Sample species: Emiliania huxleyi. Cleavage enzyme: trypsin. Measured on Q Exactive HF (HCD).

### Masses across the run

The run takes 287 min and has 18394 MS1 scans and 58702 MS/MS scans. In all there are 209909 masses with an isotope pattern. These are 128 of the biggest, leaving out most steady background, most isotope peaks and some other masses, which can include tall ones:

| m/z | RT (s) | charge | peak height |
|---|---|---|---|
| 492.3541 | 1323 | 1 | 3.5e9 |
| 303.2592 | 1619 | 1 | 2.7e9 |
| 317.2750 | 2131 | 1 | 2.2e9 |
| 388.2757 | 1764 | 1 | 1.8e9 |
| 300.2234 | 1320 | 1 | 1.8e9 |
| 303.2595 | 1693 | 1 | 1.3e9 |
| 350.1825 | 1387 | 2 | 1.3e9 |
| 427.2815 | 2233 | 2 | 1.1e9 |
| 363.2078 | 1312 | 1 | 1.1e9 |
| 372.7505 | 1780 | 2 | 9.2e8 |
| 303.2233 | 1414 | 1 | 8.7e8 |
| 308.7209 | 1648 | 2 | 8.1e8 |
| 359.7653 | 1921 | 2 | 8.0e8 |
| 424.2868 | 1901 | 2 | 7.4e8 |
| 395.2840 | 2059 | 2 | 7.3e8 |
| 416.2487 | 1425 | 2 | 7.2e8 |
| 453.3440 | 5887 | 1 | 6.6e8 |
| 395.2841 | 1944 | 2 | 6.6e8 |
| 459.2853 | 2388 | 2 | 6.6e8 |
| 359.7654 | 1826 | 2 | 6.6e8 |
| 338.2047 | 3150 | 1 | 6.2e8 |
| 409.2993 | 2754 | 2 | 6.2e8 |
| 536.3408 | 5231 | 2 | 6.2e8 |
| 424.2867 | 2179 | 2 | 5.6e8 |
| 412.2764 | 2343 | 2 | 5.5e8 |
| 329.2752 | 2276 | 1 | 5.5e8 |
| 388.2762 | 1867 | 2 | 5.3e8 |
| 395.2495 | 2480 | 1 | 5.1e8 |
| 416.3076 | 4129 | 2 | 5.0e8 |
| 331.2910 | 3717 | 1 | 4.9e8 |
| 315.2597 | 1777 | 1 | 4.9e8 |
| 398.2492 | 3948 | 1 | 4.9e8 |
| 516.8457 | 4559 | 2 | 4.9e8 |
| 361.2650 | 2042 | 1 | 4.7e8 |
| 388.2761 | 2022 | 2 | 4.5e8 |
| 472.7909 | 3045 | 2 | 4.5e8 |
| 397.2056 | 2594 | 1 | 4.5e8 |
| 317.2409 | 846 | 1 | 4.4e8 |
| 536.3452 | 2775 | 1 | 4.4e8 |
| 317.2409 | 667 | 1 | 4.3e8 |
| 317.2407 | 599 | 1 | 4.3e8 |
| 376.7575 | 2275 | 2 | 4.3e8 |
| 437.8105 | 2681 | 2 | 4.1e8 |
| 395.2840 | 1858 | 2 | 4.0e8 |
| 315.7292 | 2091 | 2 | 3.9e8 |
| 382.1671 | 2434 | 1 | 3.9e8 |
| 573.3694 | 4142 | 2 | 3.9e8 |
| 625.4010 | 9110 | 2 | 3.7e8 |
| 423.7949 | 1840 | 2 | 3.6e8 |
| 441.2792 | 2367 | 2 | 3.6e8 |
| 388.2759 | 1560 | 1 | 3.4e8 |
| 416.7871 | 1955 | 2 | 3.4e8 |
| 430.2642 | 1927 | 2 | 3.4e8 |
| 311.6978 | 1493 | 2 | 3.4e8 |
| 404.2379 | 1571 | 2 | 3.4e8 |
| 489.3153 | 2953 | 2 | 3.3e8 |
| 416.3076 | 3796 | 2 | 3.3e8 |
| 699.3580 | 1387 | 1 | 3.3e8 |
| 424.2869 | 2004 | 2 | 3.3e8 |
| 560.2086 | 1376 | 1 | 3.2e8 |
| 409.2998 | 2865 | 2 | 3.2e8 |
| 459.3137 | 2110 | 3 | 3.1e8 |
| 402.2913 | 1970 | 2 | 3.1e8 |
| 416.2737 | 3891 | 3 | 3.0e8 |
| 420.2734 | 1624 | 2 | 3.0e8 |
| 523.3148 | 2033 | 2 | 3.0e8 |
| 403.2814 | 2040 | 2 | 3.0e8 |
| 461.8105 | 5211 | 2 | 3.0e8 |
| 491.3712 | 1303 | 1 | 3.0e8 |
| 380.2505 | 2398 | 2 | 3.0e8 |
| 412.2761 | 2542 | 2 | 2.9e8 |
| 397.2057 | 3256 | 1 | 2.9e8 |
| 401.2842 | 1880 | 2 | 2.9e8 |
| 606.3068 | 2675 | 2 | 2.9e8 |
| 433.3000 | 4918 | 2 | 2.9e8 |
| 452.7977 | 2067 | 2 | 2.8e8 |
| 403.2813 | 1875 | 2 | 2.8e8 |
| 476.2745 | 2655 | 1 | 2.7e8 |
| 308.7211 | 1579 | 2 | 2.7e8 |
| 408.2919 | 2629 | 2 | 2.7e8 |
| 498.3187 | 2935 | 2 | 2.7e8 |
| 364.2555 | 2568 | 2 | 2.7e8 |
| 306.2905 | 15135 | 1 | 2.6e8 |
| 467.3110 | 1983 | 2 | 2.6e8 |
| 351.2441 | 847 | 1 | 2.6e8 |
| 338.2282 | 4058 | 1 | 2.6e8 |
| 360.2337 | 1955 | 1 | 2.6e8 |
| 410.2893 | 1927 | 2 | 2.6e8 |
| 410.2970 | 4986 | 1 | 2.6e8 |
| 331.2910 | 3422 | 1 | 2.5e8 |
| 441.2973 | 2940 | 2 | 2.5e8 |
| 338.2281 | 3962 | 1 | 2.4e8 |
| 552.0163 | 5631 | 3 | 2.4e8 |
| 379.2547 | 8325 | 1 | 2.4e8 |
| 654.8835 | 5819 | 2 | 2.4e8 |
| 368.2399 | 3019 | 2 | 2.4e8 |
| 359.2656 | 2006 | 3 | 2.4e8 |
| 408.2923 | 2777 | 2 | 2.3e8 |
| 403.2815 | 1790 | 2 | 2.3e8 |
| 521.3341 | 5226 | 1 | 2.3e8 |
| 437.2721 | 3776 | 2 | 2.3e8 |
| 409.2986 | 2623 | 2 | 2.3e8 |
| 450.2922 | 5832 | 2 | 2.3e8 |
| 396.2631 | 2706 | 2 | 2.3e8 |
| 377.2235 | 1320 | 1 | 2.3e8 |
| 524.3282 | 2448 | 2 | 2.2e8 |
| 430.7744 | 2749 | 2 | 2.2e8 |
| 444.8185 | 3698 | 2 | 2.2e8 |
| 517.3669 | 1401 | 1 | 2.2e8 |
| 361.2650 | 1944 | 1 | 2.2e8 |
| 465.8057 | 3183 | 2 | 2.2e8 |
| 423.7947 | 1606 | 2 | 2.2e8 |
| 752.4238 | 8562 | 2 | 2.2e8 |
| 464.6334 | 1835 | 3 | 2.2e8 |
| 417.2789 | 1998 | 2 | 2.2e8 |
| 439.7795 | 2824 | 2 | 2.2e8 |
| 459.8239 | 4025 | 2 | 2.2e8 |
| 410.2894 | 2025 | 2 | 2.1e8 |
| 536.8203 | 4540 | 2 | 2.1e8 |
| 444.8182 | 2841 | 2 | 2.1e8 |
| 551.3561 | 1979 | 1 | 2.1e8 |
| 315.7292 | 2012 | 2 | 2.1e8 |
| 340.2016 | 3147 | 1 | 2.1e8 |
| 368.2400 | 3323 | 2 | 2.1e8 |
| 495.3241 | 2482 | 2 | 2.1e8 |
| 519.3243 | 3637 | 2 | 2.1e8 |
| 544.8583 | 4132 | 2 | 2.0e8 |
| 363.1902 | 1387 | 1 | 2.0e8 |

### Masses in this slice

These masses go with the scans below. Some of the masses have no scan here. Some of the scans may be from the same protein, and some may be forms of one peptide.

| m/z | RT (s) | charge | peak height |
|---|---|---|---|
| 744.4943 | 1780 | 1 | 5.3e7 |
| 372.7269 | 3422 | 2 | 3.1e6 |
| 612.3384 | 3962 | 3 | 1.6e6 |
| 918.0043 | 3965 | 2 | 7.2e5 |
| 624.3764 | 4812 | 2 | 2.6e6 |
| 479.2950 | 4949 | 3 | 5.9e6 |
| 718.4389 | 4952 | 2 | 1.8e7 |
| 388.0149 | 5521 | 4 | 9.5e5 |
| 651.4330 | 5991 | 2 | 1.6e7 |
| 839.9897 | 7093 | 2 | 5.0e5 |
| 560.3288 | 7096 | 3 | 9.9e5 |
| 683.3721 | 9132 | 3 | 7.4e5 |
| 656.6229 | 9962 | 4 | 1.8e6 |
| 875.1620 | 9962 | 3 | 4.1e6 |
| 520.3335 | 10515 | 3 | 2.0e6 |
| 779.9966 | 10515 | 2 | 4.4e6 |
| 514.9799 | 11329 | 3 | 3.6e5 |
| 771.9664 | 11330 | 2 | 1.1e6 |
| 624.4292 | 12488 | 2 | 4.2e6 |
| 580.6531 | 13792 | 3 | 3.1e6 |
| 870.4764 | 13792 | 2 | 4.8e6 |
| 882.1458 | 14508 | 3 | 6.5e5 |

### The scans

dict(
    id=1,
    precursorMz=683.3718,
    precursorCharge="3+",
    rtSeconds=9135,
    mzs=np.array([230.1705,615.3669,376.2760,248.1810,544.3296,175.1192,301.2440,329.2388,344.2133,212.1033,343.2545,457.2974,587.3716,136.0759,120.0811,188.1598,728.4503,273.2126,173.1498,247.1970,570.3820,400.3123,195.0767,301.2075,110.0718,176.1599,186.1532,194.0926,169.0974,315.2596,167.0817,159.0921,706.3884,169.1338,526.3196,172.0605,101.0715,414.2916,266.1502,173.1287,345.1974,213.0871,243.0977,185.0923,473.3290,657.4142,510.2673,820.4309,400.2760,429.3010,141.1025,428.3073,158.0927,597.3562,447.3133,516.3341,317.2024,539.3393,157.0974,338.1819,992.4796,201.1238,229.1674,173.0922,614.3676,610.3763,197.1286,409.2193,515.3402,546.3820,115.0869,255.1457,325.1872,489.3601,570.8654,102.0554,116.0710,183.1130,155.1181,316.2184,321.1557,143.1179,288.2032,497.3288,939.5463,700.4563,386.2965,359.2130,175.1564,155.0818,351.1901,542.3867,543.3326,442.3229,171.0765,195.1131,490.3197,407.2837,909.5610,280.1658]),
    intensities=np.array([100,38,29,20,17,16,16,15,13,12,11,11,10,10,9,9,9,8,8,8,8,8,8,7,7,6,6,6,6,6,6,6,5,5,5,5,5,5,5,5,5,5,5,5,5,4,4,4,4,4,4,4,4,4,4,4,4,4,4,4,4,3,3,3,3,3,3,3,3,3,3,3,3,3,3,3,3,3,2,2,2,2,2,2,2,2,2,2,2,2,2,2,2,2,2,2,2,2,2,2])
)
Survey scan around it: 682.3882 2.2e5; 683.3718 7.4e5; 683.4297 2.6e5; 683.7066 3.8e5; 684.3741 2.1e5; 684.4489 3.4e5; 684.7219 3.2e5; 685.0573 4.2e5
Assignments:
y1+ +R: 175.1192
y2+ +Y: 338.1819
y3+ +A: 409.2193
y4+ +T: 510.2673
y6+ +PV: 706.3884
y7+ +N: 820.4309
y9+ +GD: 992.4796
b1+ +[TMT6plex]-L: 343.2545
b2+ +G: 400.2760
b3+ +G: 457.2974
b4+ +S: 544.3296
b5+ +A: 615.3669
b6+ +I: 728.4503
y1-NH3+: 158.0927
y2-NH3+: 321.1557
b4-H2O+: 526.3196
b5-H2O+: 597.3562
b8-H2O+: 939.5463
a1+: 315.2596
a3+: 429.3010
a4+: 516.3341
a5+: 587.3716
a6+: 700.4563
Imm-Q: 101.0715
Imm-Y: 136.0759
intact tag: 230.1705
Match: [TMT6plex]-LGGSAIQTVGDNPVTAYR
How sure: 99%

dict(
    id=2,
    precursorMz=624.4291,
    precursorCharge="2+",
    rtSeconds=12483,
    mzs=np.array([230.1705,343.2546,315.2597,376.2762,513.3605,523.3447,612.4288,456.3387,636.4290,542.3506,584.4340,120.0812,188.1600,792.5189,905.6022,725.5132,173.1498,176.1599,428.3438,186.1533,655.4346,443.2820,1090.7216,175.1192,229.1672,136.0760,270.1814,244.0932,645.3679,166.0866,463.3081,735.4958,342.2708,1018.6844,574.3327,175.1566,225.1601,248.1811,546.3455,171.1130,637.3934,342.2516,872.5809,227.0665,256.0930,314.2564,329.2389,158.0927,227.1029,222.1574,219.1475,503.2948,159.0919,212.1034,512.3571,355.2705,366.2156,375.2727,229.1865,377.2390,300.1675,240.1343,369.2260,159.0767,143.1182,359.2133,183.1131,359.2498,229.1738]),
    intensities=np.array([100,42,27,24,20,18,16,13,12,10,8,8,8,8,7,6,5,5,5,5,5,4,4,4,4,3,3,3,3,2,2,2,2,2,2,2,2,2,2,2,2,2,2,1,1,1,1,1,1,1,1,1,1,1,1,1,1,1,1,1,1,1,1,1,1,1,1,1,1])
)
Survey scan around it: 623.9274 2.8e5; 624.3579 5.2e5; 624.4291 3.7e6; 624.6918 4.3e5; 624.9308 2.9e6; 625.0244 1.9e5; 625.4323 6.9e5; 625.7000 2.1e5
Assignments:
y1+ +K[TMT6plex]: 376.2762
y2+ +F: 523.3447
y3+ +L: 636.4290
y4+ +V: 735.4958
y5+ +G: 792.5189
y6+ +I: 905.6022
b1+ +[TMT6plex]-L: 343.2546
b2+ +I: 456.3387
b3+ +G: 513.3605
b4+ +V: 612.4288
b5+ +L: 725.5132
b6+ +F: 872.5809
y1-NH3+: 359.2498
a1+: 315.2597
a2+: 428.3438
a4+: 584.4340
int IG-CO: 143.1182
int IG: 171.1130
int IGV: 270.1814
Imm-F: 120.0812
intact tag: 230.1705
Match: [TMT6plex]-LIGVLFK[TMT6plex]
How sure: 99%
Likely interfering peptide: [TMT6plex]-VNVLQDASAVAASVAAR/3 at m/z 624.36, with y1+ 175.1192, b2+ 443.2820, y5+ 503.2948, b3+ 542.3506, y6+ 574.3327, y7+ 645.3679, b4+ 655.4346

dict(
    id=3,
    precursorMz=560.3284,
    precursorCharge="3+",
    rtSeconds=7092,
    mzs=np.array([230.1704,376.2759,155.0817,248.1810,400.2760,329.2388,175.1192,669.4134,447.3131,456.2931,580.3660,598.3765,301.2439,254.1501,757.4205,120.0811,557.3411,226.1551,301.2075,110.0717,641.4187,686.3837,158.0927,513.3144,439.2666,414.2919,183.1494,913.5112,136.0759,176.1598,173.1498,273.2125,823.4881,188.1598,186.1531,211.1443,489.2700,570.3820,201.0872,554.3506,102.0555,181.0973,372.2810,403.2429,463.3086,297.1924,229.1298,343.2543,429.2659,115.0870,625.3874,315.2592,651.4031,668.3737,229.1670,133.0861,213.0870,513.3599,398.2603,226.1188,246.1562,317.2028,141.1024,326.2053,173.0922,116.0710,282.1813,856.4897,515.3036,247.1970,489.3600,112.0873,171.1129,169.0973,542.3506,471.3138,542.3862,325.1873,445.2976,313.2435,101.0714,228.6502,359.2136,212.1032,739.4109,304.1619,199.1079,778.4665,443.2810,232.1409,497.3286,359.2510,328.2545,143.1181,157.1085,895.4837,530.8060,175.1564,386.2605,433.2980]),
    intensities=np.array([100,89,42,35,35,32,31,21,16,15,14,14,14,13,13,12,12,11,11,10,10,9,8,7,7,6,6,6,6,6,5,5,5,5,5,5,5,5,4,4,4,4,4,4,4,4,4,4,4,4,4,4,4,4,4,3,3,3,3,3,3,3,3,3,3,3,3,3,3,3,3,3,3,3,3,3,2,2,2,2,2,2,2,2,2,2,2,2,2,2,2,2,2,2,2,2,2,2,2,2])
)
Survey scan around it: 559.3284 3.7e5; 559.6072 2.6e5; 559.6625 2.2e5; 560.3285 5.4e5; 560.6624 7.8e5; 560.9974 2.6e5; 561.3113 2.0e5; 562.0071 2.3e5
Assignments:
y1+ +R: 175.1192
y2+ +A: 246.1562
y4+ +PL: 456.2931
y4++: 228.6502
y5+ +T: 557.3411
y6+ +E: 686.3837
y7+ +A: 757.4205
y8+ +V: 856.4897
y9+ +G: 913.5112
b1+ +[TMT6plex]-V: 329.2388
b2+ +A: 400.2760
b3+ +P: 497.3286
b4+ +T: 598.3765
b5+ +A: 669.4134
b7+ +PG: 823.4881
y1-H2O+: 157.1085
y1-NH3+: 158.0927
y2-NH3+: 229.1298
y4-NH3+: 439.2666
y6-H2O+: 668.3737
y7-H2O+: 739.4109
b4-H2O+: 580.3660
b5-H2O+: 651.4031
a1+: 301.2439
a2+: 372.2810
a4+: 570.3820
a5+: 641.4187
int APG: 226.1188
int PGV: 254.1501
int PLA: 282.1813
int APGV: 325.1873
Imm-E: 102.0555
Imm-R-NH3: 112.0873
intact tag: 230.1704
Match: [TMT6plex]-VAPTAPGVAETPLAR
How sure: 99%

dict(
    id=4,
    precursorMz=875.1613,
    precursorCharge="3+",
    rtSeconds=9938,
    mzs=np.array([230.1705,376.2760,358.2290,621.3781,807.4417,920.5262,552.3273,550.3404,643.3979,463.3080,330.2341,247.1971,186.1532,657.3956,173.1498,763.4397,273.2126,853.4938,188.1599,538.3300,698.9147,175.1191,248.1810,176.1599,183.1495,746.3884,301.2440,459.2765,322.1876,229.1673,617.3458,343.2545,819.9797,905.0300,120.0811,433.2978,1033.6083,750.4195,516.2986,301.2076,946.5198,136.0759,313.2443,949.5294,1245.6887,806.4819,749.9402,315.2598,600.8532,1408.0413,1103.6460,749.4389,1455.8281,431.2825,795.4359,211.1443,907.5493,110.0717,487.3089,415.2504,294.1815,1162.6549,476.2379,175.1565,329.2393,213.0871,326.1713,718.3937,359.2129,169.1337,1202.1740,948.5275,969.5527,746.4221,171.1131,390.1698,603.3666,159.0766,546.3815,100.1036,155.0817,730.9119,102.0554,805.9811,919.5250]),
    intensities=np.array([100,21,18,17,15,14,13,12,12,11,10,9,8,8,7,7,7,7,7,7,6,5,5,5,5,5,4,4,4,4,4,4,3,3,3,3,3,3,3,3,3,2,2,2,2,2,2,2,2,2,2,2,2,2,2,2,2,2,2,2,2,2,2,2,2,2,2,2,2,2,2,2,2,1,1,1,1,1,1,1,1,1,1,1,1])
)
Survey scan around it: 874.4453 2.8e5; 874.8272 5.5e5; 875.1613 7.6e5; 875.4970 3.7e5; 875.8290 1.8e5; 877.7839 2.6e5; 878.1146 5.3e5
Assignments:
y1+ +K[TMT6plex]: 376.2760
y2+ +S: 463.3080
y3+ +S: 550.3404
y4+ +A: 621.3781
y5+ +E: 750.4195
y6+ +G: 807.4417
y7+ +L: 920.5262
y8+ +I: 1033.6083
y9+ +E: 1162.6549
b1+ +[TMT6plex]-Q: 358.2290
b2+ +T: 459.2765
b3+ +G: 516.2986
b4+ +T: 617.3458
b5+ +E: 746.3884
b6+ +K[TMT6plex]: 1103.6460
b6++: 552.3273
b7++ +P: 600.8532
b8++ +I: 657.3956
b9++ +M[Oxidation]: 730.9119
b10++ +E: 795.4359
y4-H2O+: 603.3666
y10-CH4SO+: 1245.6887
y12-CH4SO+: 1455.8281
a1+: 330.2341
a2+: 431.2825
a5+: 718.3937
parent-CH4SO+++: 853.4938
int IM[Oxidation]E: 390.1698
Imm-E: 102.0554
intact tag: 230.1705
Match: [TMT6plex]-QTGTEK[TMT6plex]PIM[Oxidation]EILGEASSK[TMT6plex] picked at isotope +1
How sure: 99%

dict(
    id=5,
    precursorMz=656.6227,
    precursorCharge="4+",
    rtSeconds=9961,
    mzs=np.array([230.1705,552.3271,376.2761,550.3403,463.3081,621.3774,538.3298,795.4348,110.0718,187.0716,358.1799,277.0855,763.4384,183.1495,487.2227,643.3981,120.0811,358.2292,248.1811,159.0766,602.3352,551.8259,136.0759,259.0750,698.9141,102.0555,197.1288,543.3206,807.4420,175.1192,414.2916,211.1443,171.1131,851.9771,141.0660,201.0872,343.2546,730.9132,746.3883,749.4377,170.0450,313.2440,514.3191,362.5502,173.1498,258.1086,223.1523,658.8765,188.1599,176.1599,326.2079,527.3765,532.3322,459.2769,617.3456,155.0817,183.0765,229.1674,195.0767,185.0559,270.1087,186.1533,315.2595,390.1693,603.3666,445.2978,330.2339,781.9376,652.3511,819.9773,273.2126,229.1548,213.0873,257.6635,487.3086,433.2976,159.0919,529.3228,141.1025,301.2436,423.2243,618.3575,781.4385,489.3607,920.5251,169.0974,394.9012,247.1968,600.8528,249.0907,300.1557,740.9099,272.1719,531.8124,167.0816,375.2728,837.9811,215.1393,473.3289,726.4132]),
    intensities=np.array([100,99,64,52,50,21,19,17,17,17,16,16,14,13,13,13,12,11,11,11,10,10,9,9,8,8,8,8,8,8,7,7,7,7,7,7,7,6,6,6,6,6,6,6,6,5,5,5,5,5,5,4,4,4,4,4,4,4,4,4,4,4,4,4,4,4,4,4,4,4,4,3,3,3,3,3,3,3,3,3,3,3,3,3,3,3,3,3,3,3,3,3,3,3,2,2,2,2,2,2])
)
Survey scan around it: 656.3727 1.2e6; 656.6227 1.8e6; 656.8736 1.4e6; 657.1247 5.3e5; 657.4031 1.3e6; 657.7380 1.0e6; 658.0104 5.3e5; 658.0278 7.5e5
Assignments:
y1+ +K[TMT6plex]: 376.2761
y2+ +S: 463.3081
y3+ +S: 550.3403
y4+ +A: 621.3774
y6+ +GE: 807.4420
y7+ +L: 920.5251
b1+ +[TMT6plex]-Q: 358.2292
b2+ +T: 459.2769
b4+ +GT: 617.3456
b5+ +E: 746.3883
b6++ +K[TMT6plex]: 552.3271
b7++ +P: 600.8528
b9++ +IM[Oxidation]: 730.9132
b10++ +E: 795.4348
b11++ +I: 851.9771
y2-H2O+: 445.2978
y2-H2O++: 223.1523
y3-H2O+: 532.3322
y4-H2O+: 603.3666
b6-H2O++: 543.3206
a1+: 330.2339
int TG-H2O: 141.0660
int TG: 159.0766
int LG: 171.1131
int EA-H2O: 183.0765
int PI-CO: 183.1495
int GE: 187.0716
int EA: 201.0872
int PI: 211.1443
int M[Oxidation]E-CO: 249.0907
int GEA: 258.1086
int M[Oxidation]E-H2O: 259.0750
int M[Oxidation]E: 277.0855
int LGE: 300.1557
int PIM[Oxidation]: 358.1799
int IM[Oxidation]E: 390.1693
int PIM[Oxidation]E: 487.2227
int EK[TMT6plex]: 487.3086
Imm-E: 102.0555
intact tag: 230.1705
Match: [TMT6plex]-QTGTEK[TMT6plex]PIM[Oxidation]EILGEASSK[TMT6plex] picked at isotope +1
How sure: 99%

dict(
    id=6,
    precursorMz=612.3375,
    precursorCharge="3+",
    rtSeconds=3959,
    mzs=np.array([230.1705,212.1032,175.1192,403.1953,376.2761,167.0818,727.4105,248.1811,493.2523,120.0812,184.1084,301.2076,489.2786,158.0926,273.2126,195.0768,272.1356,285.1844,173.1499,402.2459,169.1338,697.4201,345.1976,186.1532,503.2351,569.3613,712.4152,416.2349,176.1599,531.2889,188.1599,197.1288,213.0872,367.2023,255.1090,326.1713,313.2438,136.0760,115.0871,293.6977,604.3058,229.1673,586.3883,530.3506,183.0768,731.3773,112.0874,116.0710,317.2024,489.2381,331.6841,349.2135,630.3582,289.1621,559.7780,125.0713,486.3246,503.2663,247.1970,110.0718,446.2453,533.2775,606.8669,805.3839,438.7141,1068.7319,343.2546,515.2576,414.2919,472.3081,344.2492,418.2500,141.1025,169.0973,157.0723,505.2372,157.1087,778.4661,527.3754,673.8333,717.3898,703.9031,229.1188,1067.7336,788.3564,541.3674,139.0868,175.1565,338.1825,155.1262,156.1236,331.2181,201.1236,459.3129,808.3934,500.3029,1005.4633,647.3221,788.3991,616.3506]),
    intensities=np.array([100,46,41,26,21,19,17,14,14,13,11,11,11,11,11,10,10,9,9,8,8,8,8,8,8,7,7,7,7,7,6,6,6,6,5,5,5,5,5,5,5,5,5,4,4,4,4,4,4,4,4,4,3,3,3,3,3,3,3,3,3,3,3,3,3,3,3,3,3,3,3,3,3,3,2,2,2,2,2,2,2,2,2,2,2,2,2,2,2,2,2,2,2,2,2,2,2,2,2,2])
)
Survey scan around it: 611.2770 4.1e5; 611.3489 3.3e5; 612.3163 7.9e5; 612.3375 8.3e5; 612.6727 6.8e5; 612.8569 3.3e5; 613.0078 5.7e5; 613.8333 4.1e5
Assignments:
y1+ +R: 175.1192
y2+ +N: 289.1621
y3+ +L: 402.2459
y4+ +E: 531.2889
y5+ +V: 630.3582
y6+ +P: 727.4105
y8++ +K[TMT6plex]Q: 606.8669
y10++ +PN: 712.4152
b11++: 717.3898
y1-H2O+: 157.1087
y1-NH3+: 158.0926
y2-NH3+: 272.1356
y10-NH3++: 703.9031
b2-H2O+: 183.0768
Imm-R-NH3: 112.0874
intact tag: 230.1705
Match: [Acetyl]-SAPNPNK[TMT6plex]QPVELNR
How sure: 99%

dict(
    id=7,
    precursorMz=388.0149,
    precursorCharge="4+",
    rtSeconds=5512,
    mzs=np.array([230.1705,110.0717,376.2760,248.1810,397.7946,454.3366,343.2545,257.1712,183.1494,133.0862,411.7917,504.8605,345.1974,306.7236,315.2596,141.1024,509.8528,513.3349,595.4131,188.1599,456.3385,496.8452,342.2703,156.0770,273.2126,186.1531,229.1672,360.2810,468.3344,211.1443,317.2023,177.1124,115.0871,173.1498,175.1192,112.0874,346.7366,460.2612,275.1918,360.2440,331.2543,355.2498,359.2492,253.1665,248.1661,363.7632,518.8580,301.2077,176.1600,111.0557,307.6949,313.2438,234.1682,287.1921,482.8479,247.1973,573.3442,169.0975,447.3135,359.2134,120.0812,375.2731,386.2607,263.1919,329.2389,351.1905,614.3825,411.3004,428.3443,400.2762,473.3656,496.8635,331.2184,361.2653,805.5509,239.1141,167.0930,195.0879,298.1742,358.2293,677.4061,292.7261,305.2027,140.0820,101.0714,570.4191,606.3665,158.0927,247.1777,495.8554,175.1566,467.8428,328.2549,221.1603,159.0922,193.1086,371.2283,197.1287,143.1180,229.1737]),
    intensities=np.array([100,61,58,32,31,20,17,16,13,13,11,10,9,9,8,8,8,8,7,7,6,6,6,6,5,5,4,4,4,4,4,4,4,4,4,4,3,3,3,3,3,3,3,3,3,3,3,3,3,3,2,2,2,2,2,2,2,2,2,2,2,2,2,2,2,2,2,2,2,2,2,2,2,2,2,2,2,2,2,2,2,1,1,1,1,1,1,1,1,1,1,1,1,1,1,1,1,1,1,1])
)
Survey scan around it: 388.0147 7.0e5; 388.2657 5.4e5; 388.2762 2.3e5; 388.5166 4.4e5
Assignments:
y1+ +K[TMT6plex]: 376.2760
y2+ +H: 513.3349
y2++: 257.1712
y3+ +T: 614.3825
y3++: 307.6949
b1+ +[TMT6plex]-L: 343.2545
b2+ +I: 456.3385
b3++ +R: 306.7236
b4++ +P: 355.2498
b5++ +I: 411.7917
b6++ +L: 468.3344
b7++ +T: 518.8580
y1-NH3+: 359.2492
b3-NH3+: 595.4131
b4-NH3++: 346.7366
b5-NH3+: 805.5509
b7-H2O++: 509.8528
a1+: 315.2596
a2+: 428.3443
Imm-H: 110.0717
Imm-R-NH3: 112.0874
intact tag: 230.1705
Match: [TMT6plex]-LIRPILTHK[TMT6plex]
How sure: 99%

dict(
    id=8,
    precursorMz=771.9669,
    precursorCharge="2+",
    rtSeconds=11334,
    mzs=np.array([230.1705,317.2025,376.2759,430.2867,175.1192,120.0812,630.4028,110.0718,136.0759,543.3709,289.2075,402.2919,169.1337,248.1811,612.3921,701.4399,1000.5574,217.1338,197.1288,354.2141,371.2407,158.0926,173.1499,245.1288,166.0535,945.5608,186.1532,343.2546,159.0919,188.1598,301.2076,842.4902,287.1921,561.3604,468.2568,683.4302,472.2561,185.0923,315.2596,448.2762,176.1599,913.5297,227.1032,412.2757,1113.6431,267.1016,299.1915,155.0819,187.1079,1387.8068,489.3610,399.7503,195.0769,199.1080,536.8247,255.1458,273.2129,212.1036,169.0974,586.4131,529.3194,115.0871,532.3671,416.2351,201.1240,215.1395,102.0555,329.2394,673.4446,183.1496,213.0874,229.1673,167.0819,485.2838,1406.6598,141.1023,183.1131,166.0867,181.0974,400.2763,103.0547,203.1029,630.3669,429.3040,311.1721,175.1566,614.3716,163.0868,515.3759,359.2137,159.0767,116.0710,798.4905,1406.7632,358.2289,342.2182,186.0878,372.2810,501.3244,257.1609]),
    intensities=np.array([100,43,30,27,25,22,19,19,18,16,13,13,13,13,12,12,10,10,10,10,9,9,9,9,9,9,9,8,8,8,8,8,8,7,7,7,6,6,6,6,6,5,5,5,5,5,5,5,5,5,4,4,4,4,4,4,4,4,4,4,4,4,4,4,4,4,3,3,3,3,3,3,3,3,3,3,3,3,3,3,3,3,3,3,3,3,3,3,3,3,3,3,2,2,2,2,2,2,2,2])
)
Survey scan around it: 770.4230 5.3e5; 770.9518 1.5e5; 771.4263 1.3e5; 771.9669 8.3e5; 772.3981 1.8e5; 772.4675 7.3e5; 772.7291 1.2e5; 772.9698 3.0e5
Assignments:
y1+ +R: 175.1192
y3+ +PV: 371.2407
y4+ +N: 485.2838
y7+ +PFI: 842.4902
y8+ +A: 913.5297
y9+ +S: 1000.5574
y10+ +L: 1113.6431
b1+ +[TMT6plex]-S: 317.2025
b2+ +I: 430.2867
b3+ +L: 543.3709
b4+ +S: 630.4028
b5+ +A: 701.4399
b6+ +P: 798.4905
b7+ +F: 945.5608
y1-NH3+: 158.0926
y2-NH3+: 257.1609
y3-NH3+: 354.2141
y4-NH3+: 468.2568
b2-H2O+: 412.2757
b4-H2O+: 612.3921
b5-H2O+: 683.4302
a1+: 289.2075
a2+: 402.2919
a3+: 515.3759
a5+: 673.4446
int NPV: 311.1721
int PFIN: 472.2561
Imm-F: 120.0812
intact tag: 230.1705
Match: [TMT6plex]-SILSAPFINPVR
How sure: 99%

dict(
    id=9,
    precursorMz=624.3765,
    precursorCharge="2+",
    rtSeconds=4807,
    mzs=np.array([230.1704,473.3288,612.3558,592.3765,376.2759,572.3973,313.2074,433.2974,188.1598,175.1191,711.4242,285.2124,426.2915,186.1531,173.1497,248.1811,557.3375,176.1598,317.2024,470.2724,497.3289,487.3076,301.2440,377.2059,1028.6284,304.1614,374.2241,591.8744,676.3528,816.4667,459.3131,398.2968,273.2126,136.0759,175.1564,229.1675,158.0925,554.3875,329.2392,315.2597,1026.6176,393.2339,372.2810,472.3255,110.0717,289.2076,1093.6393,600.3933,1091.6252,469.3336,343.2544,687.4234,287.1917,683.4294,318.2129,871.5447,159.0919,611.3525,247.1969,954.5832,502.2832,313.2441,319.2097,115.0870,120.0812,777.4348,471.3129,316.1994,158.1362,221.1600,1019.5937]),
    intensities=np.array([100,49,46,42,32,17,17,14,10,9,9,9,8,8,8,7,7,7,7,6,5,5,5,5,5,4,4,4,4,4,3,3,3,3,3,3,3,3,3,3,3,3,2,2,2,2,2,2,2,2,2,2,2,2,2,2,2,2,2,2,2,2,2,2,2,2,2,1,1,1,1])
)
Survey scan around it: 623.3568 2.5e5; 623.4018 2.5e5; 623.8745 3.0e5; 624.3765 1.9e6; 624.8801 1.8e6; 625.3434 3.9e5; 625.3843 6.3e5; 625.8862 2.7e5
Assignments:
y1+ +K[TMT6plex]: 376.2759
y2+ +P: 473.3288
y3+ +V: 572.3973
y4+ +D: 687.4234
y6+ +LA: 871.5447
b1+ +[TMT6plex]-M[Oxidation]: 377.2059
b4+ +LAD: 676.3528
y3-H2O+: 554.3875
b2-CH4SO+: 426.2915
b3-CH4SO+: 497.3289
b4-CH4SO+: 612.3558
b5-CH4SO+: 711.4242
parent-CH4SO++: 592.3765
intact tag: 230.1704
Match: [TMT6plex]-M[Oxidation]LADVPK[TMT6plex]
How sure: 99%

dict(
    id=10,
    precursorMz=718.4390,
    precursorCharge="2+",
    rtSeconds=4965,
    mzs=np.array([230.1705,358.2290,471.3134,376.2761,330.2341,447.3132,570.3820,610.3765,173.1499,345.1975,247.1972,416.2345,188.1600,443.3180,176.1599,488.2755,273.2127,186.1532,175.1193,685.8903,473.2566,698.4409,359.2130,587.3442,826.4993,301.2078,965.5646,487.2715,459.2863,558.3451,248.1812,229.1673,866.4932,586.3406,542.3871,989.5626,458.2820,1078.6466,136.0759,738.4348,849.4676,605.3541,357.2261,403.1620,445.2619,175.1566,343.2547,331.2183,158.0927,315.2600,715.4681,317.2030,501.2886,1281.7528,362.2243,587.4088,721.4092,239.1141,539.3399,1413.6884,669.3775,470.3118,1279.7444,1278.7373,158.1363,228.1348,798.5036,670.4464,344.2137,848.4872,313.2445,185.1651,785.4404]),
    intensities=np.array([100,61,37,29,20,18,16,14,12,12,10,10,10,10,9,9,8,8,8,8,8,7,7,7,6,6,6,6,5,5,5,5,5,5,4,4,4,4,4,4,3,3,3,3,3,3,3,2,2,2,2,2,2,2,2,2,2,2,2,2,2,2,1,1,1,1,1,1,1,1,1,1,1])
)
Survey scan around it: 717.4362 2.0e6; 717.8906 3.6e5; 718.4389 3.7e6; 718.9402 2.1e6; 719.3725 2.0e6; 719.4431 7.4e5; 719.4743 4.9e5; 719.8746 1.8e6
Assignments:
y1+ +K[TMT6plex]: 376.2761
y2+ +A: 447.3132
y3+ +Y: 610.3765
y4+ +Q: 738.4348
y5+ +Q: 866.4932
y6+ +V: 965.5646
y7+ +L: 1078.6466
b1+ +[TMT6plex]-Q: 358.2290
b2+ +L: 471.3134
b3+ +V: 570.3820
b4+ +Q: 698.4409
b5+ +Q: 826.4993
b6+ +Y: 989.5626
y4-NH3+: 721.4092
y5-NH3+: 849.4676
a1+: 330.2341
a2+: 443.3180
a3+: 542.3871
a4+: 670.4464
a5+: 798.5036
int VQ: 228.1348
Imm-Y: 136.0759
intact tag: 230.1705
Match: [TMT6plex]-QLVQQYAK[TMT6plex]
How sure: 99%

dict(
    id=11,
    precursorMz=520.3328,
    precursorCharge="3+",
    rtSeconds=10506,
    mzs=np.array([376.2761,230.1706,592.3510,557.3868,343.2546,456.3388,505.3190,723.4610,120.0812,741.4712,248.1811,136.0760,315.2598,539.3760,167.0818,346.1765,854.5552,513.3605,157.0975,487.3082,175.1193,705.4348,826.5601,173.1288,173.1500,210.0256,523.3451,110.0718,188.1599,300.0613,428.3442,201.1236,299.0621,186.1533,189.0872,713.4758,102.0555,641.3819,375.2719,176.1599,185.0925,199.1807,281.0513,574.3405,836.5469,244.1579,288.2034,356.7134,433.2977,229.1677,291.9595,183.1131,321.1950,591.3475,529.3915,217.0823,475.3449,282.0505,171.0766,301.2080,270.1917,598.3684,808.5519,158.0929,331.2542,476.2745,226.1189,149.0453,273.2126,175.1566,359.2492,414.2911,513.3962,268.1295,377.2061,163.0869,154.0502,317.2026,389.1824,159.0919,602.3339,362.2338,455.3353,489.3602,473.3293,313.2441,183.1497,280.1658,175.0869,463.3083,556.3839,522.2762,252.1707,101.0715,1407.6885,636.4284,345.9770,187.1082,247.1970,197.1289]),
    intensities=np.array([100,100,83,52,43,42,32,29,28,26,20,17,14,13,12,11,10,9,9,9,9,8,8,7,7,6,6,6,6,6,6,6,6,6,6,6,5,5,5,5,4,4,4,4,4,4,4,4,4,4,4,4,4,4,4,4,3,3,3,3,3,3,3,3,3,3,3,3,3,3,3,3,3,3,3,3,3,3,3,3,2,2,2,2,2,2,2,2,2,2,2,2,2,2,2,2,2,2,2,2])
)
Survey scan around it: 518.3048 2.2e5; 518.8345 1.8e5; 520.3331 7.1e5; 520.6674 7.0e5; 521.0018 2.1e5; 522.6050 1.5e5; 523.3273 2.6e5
Assignments:
y1+ +K[TMT6plex]: 376.2761
y2+ +E: 505.3190
y3+ +S: 592.3510
y4+ +I: 705.4348
b1+ +[TMT6plex]-L: 343.2546
b2+ +I: 456.3388
b3+ +T: 557.3868
b5+ +PS: 741.4712
b6+ +I: 854.5552
y1-NH3+: 359.2492
y2-H2O+: 487.3082
y2-H2O++: 244.1579
y3-H2O+: 574.3405
b3-H2O+: 539.3760
b4-H2O+: 636.4284
b5-H2O+: 723.4610
b6-H2O+: 836.5469
a1+: 315.2598
a2+: 428.3442
a3+: 529.3915
a5+: 713.4758
a6+: 826.5601
int PS-CO: 157.0975
int PS-H2O: 167.0818
int SI-CO: 173.1288
int SI-H2O: 183.1131
int PS: 185.0925
int SE-CO: 189.0872
int SI: 201.1236
int SE: 217.0823
Imm-E: 102.0555
intact tag: 230.1706
Match: [TMT6plex]-LITPSIISEK[TMT6plex]
How sure: 99%

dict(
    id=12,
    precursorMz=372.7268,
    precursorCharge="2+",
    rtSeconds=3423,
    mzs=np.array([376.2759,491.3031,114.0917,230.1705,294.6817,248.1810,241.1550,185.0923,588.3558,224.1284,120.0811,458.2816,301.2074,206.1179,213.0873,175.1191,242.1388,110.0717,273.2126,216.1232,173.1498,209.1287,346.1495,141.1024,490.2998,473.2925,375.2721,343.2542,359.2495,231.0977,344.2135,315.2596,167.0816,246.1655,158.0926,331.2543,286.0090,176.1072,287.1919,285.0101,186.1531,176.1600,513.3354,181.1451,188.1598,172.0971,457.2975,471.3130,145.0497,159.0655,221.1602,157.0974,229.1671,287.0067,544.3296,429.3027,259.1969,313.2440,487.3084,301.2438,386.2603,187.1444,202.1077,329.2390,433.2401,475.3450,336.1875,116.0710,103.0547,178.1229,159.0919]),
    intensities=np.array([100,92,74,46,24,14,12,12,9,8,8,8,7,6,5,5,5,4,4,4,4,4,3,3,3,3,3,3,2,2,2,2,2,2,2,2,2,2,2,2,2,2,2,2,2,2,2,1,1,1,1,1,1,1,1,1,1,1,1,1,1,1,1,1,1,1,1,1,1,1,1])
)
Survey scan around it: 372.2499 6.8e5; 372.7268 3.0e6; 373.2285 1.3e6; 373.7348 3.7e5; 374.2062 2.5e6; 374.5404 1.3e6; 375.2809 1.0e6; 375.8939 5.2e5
Assignments: nothing assigned
Match: no reliable match

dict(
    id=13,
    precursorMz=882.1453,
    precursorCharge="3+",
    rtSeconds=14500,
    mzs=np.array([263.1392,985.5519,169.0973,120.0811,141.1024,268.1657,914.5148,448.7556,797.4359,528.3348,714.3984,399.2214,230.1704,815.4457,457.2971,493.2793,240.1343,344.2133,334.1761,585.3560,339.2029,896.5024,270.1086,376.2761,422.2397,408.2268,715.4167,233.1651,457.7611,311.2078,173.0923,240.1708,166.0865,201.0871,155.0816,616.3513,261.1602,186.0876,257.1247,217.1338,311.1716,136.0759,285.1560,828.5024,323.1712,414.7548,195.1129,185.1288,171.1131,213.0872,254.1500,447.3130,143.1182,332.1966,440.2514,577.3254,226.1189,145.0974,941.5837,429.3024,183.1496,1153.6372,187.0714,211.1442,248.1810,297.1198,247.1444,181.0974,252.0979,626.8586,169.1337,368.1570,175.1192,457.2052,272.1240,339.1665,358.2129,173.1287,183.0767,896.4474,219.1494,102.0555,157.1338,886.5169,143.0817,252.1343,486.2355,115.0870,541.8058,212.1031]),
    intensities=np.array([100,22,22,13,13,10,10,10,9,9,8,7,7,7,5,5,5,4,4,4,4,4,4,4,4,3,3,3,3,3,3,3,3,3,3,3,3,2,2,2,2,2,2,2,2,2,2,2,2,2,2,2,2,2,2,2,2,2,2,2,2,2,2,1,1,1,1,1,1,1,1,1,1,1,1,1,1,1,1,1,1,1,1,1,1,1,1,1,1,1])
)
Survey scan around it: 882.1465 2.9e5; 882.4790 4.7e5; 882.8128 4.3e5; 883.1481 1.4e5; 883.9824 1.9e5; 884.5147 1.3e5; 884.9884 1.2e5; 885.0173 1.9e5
Assignments:
y1+ +F: 166.0865
y2+ +P: 263.1392
y3+ +A: 334.1761
b1+ +[TMT6plex]-N: 344.2133
b2+ +L: 457.2971
b3+ +A: 528.3348
b4+ +G: 585.3560
b5+ +E: 714.3984
b6+ +T: 815.4457
b7+ +V: 914.5148
b8+ +A: 985.5519
b10+ +PA: 1153.6372
b6-H2O+: 797.4359
b7-H2O+: 896.5024
a2+: 429.3024
a7+: 886.5169
int AA-CO: 115.0870
int AP-CO: 141.1024
int AA: 143.0817
int VA-CO: 143.1182
int AT-CO: 145.0974
int AT-H2O: 155.0816
int LA-CO: 157.1338
int AP: 169.0973
int VA: 171.1131
int AT: 173.0923
int AE-H2O: 183.0767
int LA: 185.1288
int AN: 186.0876
int GE: 187.0714
int AE: 201.0871
int VF-CO: 219.1494
int FI-CO: 233.1651
int APA: 240.1343
int VF: 247.1444
int ANA: 257.1247
int FI: 261.1602
int VAP: 268.1657
int AEA: 272.1240
int NAV: 285.1560
int FIA: 332.1966
int VAPA: 339.2029
int PAVAT: 440.2514
Imm-E: 102.0555
Imm-F: 120.0811
intact tag: 230.1704
Match: [TMT6plex]-NLAGETVAPAVATAEANAVFIAAPF
How sure: 99%

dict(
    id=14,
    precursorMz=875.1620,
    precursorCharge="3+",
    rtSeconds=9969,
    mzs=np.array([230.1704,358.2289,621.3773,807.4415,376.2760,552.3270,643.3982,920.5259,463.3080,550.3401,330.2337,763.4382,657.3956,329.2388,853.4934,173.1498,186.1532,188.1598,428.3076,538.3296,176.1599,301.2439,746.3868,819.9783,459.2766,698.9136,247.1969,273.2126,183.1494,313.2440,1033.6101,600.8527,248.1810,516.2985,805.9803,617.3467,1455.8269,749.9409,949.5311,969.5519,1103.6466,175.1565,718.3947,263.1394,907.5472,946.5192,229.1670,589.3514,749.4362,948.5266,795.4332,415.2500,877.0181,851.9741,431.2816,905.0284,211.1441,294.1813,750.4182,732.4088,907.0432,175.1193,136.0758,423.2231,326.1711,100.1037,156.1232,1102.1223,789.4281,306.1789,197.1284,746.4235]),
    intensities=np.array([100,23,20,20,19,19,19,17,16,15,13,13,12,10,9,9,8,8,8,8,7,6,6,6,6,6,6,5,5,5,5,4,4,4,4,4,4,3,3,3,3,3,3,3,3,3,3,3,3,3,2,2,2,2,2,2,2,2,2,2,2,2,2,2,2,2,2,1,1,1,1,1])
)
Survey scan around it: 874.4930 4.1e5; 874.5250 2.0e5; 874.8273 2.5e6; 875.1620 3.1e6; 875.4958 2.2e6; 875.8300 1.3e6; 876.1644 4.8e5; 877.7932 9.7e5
Assignments:
y1+ +K[TMT6plex]: 376.2760
y2+ +S: 463.3080
y3+ +S: 550.3401
y4+ +A: 621.3773
y5+ +E: 750.4182
y6+ +G: 807.4415
y7+ +L: 920.5259
y8+ +I: 1033.6101
b1+ +[TMT6plex]-Q: 358.2289
b2+ +T: 459.2766
b3+ +G: 516.2985
b4+ +T: 617.3467
b5+ +E: 746.3868
b6+ +K[TMT6plex]: 1103.6466
b6++: 552.3270
b7++ +P: 600.8527
b8++ +I: 657.3956
b10++ +M[Oxidation]E: 795.4332
b11++ +I: 851.9741
y5-H2O+: 732.4088
y6-H2O+: 789.4281
y12-CH4SO+: 1455.8269
a1+: 330.2337
a2+: 431.2816
a4+: 589.3514
a5+: 718.3947
parent-CH4SO+++: 853.4934
int PI-CO: 183.1494
int PI: 211.1441
intact tag: 230.1704
Match: [TMT6plex]-QTGTEK[TMT6plex]PIM[Oxidation]EILGEASSK[TMT6plex] picked at isotope +1
How sure: 99%

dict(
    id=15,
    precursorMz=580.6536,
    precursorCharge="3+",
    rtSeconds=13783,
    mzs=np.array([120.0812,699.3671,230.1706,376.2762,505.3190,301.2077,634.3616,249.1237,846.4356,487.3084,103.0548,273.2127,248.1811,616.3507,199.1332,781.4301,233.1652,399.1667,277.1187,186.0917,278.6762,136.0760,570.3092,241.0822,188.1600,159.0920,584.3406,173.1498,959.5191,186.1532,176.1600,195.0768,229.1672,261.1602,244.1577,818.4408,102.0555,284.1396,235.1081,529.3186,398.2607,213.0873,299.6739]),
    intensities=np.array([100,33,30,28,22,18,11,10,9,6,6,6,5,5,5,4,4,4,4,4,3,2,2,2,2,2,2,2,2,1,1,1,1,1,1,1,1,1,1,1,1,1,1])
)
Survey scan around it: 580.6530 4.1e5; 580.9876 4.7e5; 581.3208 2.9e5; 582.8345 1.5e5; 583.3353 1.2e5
Assignments:
y1+ +K[TMT6plex]: 376.2762
y2+ +E: 505.3190
y3+ +E: 634.3616
y4+ +F: 781.4301
b1+ +[TMT6plex]-A: 301.2077
b2+ +P: 398.2607
b3+ +W: 584.3406
b4+ +D: 699.3671
b5+ +F: 846.4356
b6+ +L: 959.5191
y2-H2O+: 487.3084
y2-H2O++: 244.1577
y3-H2O+: 616.3507
a1+: 273.2127
a5+: 818.4408
int FL-CO: 233.1652
int FE-CO: 249.1237
int FL: 261.1602
int FE: 277.1187
int PW: 284.1396
int PWD: 399.1667
Imm-E: 102.0555
Imm-F: 120.0812
Imm-W: 159.0920
intact tag: 230.1706
Match: [TMT6plex]-APWDFLFEEK[TMT6plex]
How sure: 99%

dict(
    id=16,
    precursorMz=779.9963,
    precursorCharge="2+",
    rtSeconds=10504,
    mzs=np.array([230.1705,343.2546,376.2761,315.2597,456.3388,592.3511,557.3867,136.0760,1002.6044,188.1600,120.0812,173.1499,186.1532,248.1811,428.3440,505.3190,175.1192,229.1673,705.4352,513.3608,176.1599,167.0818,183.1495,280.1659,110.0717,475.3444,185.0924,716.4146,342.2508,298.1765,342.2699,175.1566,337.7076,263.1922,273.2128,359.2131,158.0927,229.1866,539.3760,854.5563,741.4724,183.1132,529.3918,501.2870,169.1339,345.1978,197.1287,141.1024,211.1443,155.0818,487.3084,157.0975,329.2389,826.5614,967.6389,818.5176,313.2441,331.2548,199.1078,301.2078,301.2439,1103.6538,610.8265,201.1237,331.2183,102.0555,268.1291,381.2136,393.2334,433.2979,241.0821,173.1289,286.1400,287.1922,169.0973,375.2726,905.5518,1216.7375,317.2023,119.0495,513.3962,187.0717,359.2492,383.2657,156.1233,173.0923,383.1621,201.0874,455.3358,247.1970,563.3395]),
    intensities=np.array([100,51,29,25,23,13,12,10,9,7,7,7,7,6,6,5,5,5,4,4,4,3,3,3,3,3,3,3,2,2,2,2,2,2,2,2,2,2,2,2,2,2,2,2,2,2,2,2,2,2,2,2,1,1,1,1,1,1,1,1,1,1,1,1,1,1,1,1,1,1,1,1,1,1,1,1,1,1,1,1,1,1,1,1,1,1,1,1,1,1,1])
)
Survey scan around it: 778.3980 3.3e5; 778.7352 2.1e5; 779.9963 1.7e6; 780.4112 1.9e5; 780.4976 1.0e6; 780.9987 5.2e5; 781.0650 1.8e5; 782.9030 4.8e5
Same neutral mass as scan 11, at another charge and at about the same time. Shared peaks include scan 11's b2+, b3+, b5+, b6+, y1+, y2+, y3+ and y4+.
Assignments:
y1+ +K[TMT6plex]: 376.2761
y2+ +E: 505.3190
y3+ +S: 592.3511
y4+ +I: 705.4352
y5+ +I: 818.5176
y6+ +S: 905.5518
y7+ +P: 1002.6044
y8+ +T: 1103.6538
y9+ +I: 1216.7375
b1+ +[TMT6plex]-L: 343.2546
b2+ +I: 456.3388
b3+ +T: 557.3867
b5+ +PS: 741.4724
b6+ +I: 854.5563
b7+ +I: 967.6389
y1-NH3+: 359.2492
y2-H2O+: 487.3084
b3-H2O+: 539.3760
a1+: 315.2597
a2+: 428.3440
a3+: 529.3918
a6+: 826.5614
int PS-CO: 157.0975
int PS-H2O: 167.0818
int SI-CO: 173.1289
int SI-H2O: 183.1132
int PS: 185.0924
int TP: 199.1078
int SI: 201.1237
int TPS-H2O: 268.1291
int PSI-H2O: 280.1659
int TPS: 286.1400
int PSI: 298.1765
Imm-E: 102.0555
intact tag: 230.1705
Match: [TMT6plex]-LITPSIISEK[TMT6plex]
How sure: 99%

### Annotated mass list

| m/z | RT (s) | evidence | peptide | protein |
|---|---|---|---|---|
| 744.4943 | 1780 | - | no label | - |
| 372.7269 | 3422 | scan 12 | no label | - |
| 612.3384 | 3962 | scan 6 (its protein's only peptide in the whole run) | [Acetyl]-SAPNPNK[TMT6plex]QPVELNR | psbL (rests on one peptide) |
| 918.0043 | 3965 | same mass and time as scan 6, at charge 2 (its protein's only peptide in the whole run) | [Acetyl]-SAPNPNK[TMT6plex]QPVELNR | psbL (rests on one peptide) |
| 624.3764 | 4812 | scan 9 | [TMT6plex]-M[Oxidation]LADVPK[TMT6plex] | 40S ribosomal protein S25 (R1CXH0) |
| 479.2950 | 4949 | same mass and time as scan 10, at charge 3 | [TMT6plex]-QLVQQYAK[TMT6plex] | Mitochondrial carrier protein (R1FFV2) |
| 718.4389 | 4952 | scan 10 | [TMT6plex]-QLVQQYAK[TMT6plex] | Mitochondrial carrier protein (R1FFV2) |
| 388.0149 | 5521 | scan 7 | [TMT6plex]-LIRPILTHK[TMT6plex] | 40S ribosomal protein S25 (R1CXH0) |
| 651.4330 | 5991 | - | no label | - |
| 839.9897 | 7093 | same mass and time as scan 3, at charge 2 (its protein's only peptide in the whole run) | [TMT6plex]-VAPTAPGVAETPLAR | Uncharacterized protein (R1FES8) (rests on one peptide) |
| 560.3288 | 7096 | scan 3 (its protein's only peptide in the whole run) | [TMT6plex]-VAPTAPGVAETPLAR | Uncharacterized protein (R1FES8) (rests on one peptide) |
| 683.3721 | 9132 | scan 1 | [TMT6plex]-LGGSAIQTVGDNPVTAYR | Mitochondrial carrier protein (R1FFV2) |
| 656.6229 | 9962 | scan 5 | [TMT6plex]-QTGTEK[TMT6plex]PIM[Oxidation]EILGEASSK[TMT6plex] picked at isotope +1 | Mitochondrial carrier protein (R1FFV2) |
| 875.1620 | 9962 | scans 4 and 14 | [TMT6plex]-QTGTEK[TMT6plex]PIM[Oxidation]EILGEASSK[TMT6plex] picked at isotope +1 | Mitochondrial carrier protein (R1FFV2) |
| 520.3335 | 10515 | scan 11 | [TMT6plex]-LITPSIISEK[TMT6plex] | 40S ribosomal protein S25 (R1CXH0) |
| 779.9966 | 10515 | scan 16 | [TMT6plex]-LITPSIISEK[TMT6plex] | 40S ribosomal protein S25 (R1CXH0) |
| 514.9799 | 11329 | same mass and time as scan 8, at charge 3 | [TMT6plex]-SILSAPFINPVR | Mitochondrial carrier protein (R1FFV2) |
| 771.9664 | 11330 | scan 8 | [TMT6plex]-SILSAPFINPVR | Mitochondrial carrier protein (R1FFV2) |
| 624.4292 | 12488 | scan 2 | [TMT6plex]-LIGVLFK[TMT6plex] | Mitochondrial carrier protein (R1FFV2) |
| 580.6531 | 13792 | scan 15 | [TMT6plex]-APWDFLFEEK[TMT6plex] | Mitochondrial carrier protein (R1FFV2) |
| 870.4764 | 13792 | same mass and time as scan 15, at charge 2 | [TMT6plex]-APWDFLFEEK[TMT6plex] | Mitochondrial carrier protein (R1FFV2) |
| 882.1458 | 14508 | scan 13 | [TMT6plex]-NLAGETVAPAVATAEANAVFIAAPF | Mitochondrial carrier protein (R1FFV2) |

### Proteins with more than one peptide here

- Scans 1, 2, 4, 5, 8, 10, 13, 14 and 15: 7 peptides of Mitochondrial carrier protein (EMIHUDRAFT_434249, R1FFV2). These scans cover residues 2-11, 30-80, 91-97, 126-137 and 149-166 of its 317 residues.
- Scans 7, 9, 11 and 16: 3 peptides of 40S ribosomal protein S25 (EMIHUDRAFT_60245, R1CXH0). These scans cover residues 12-18, 21-30 and 50-58 of its 68 residues.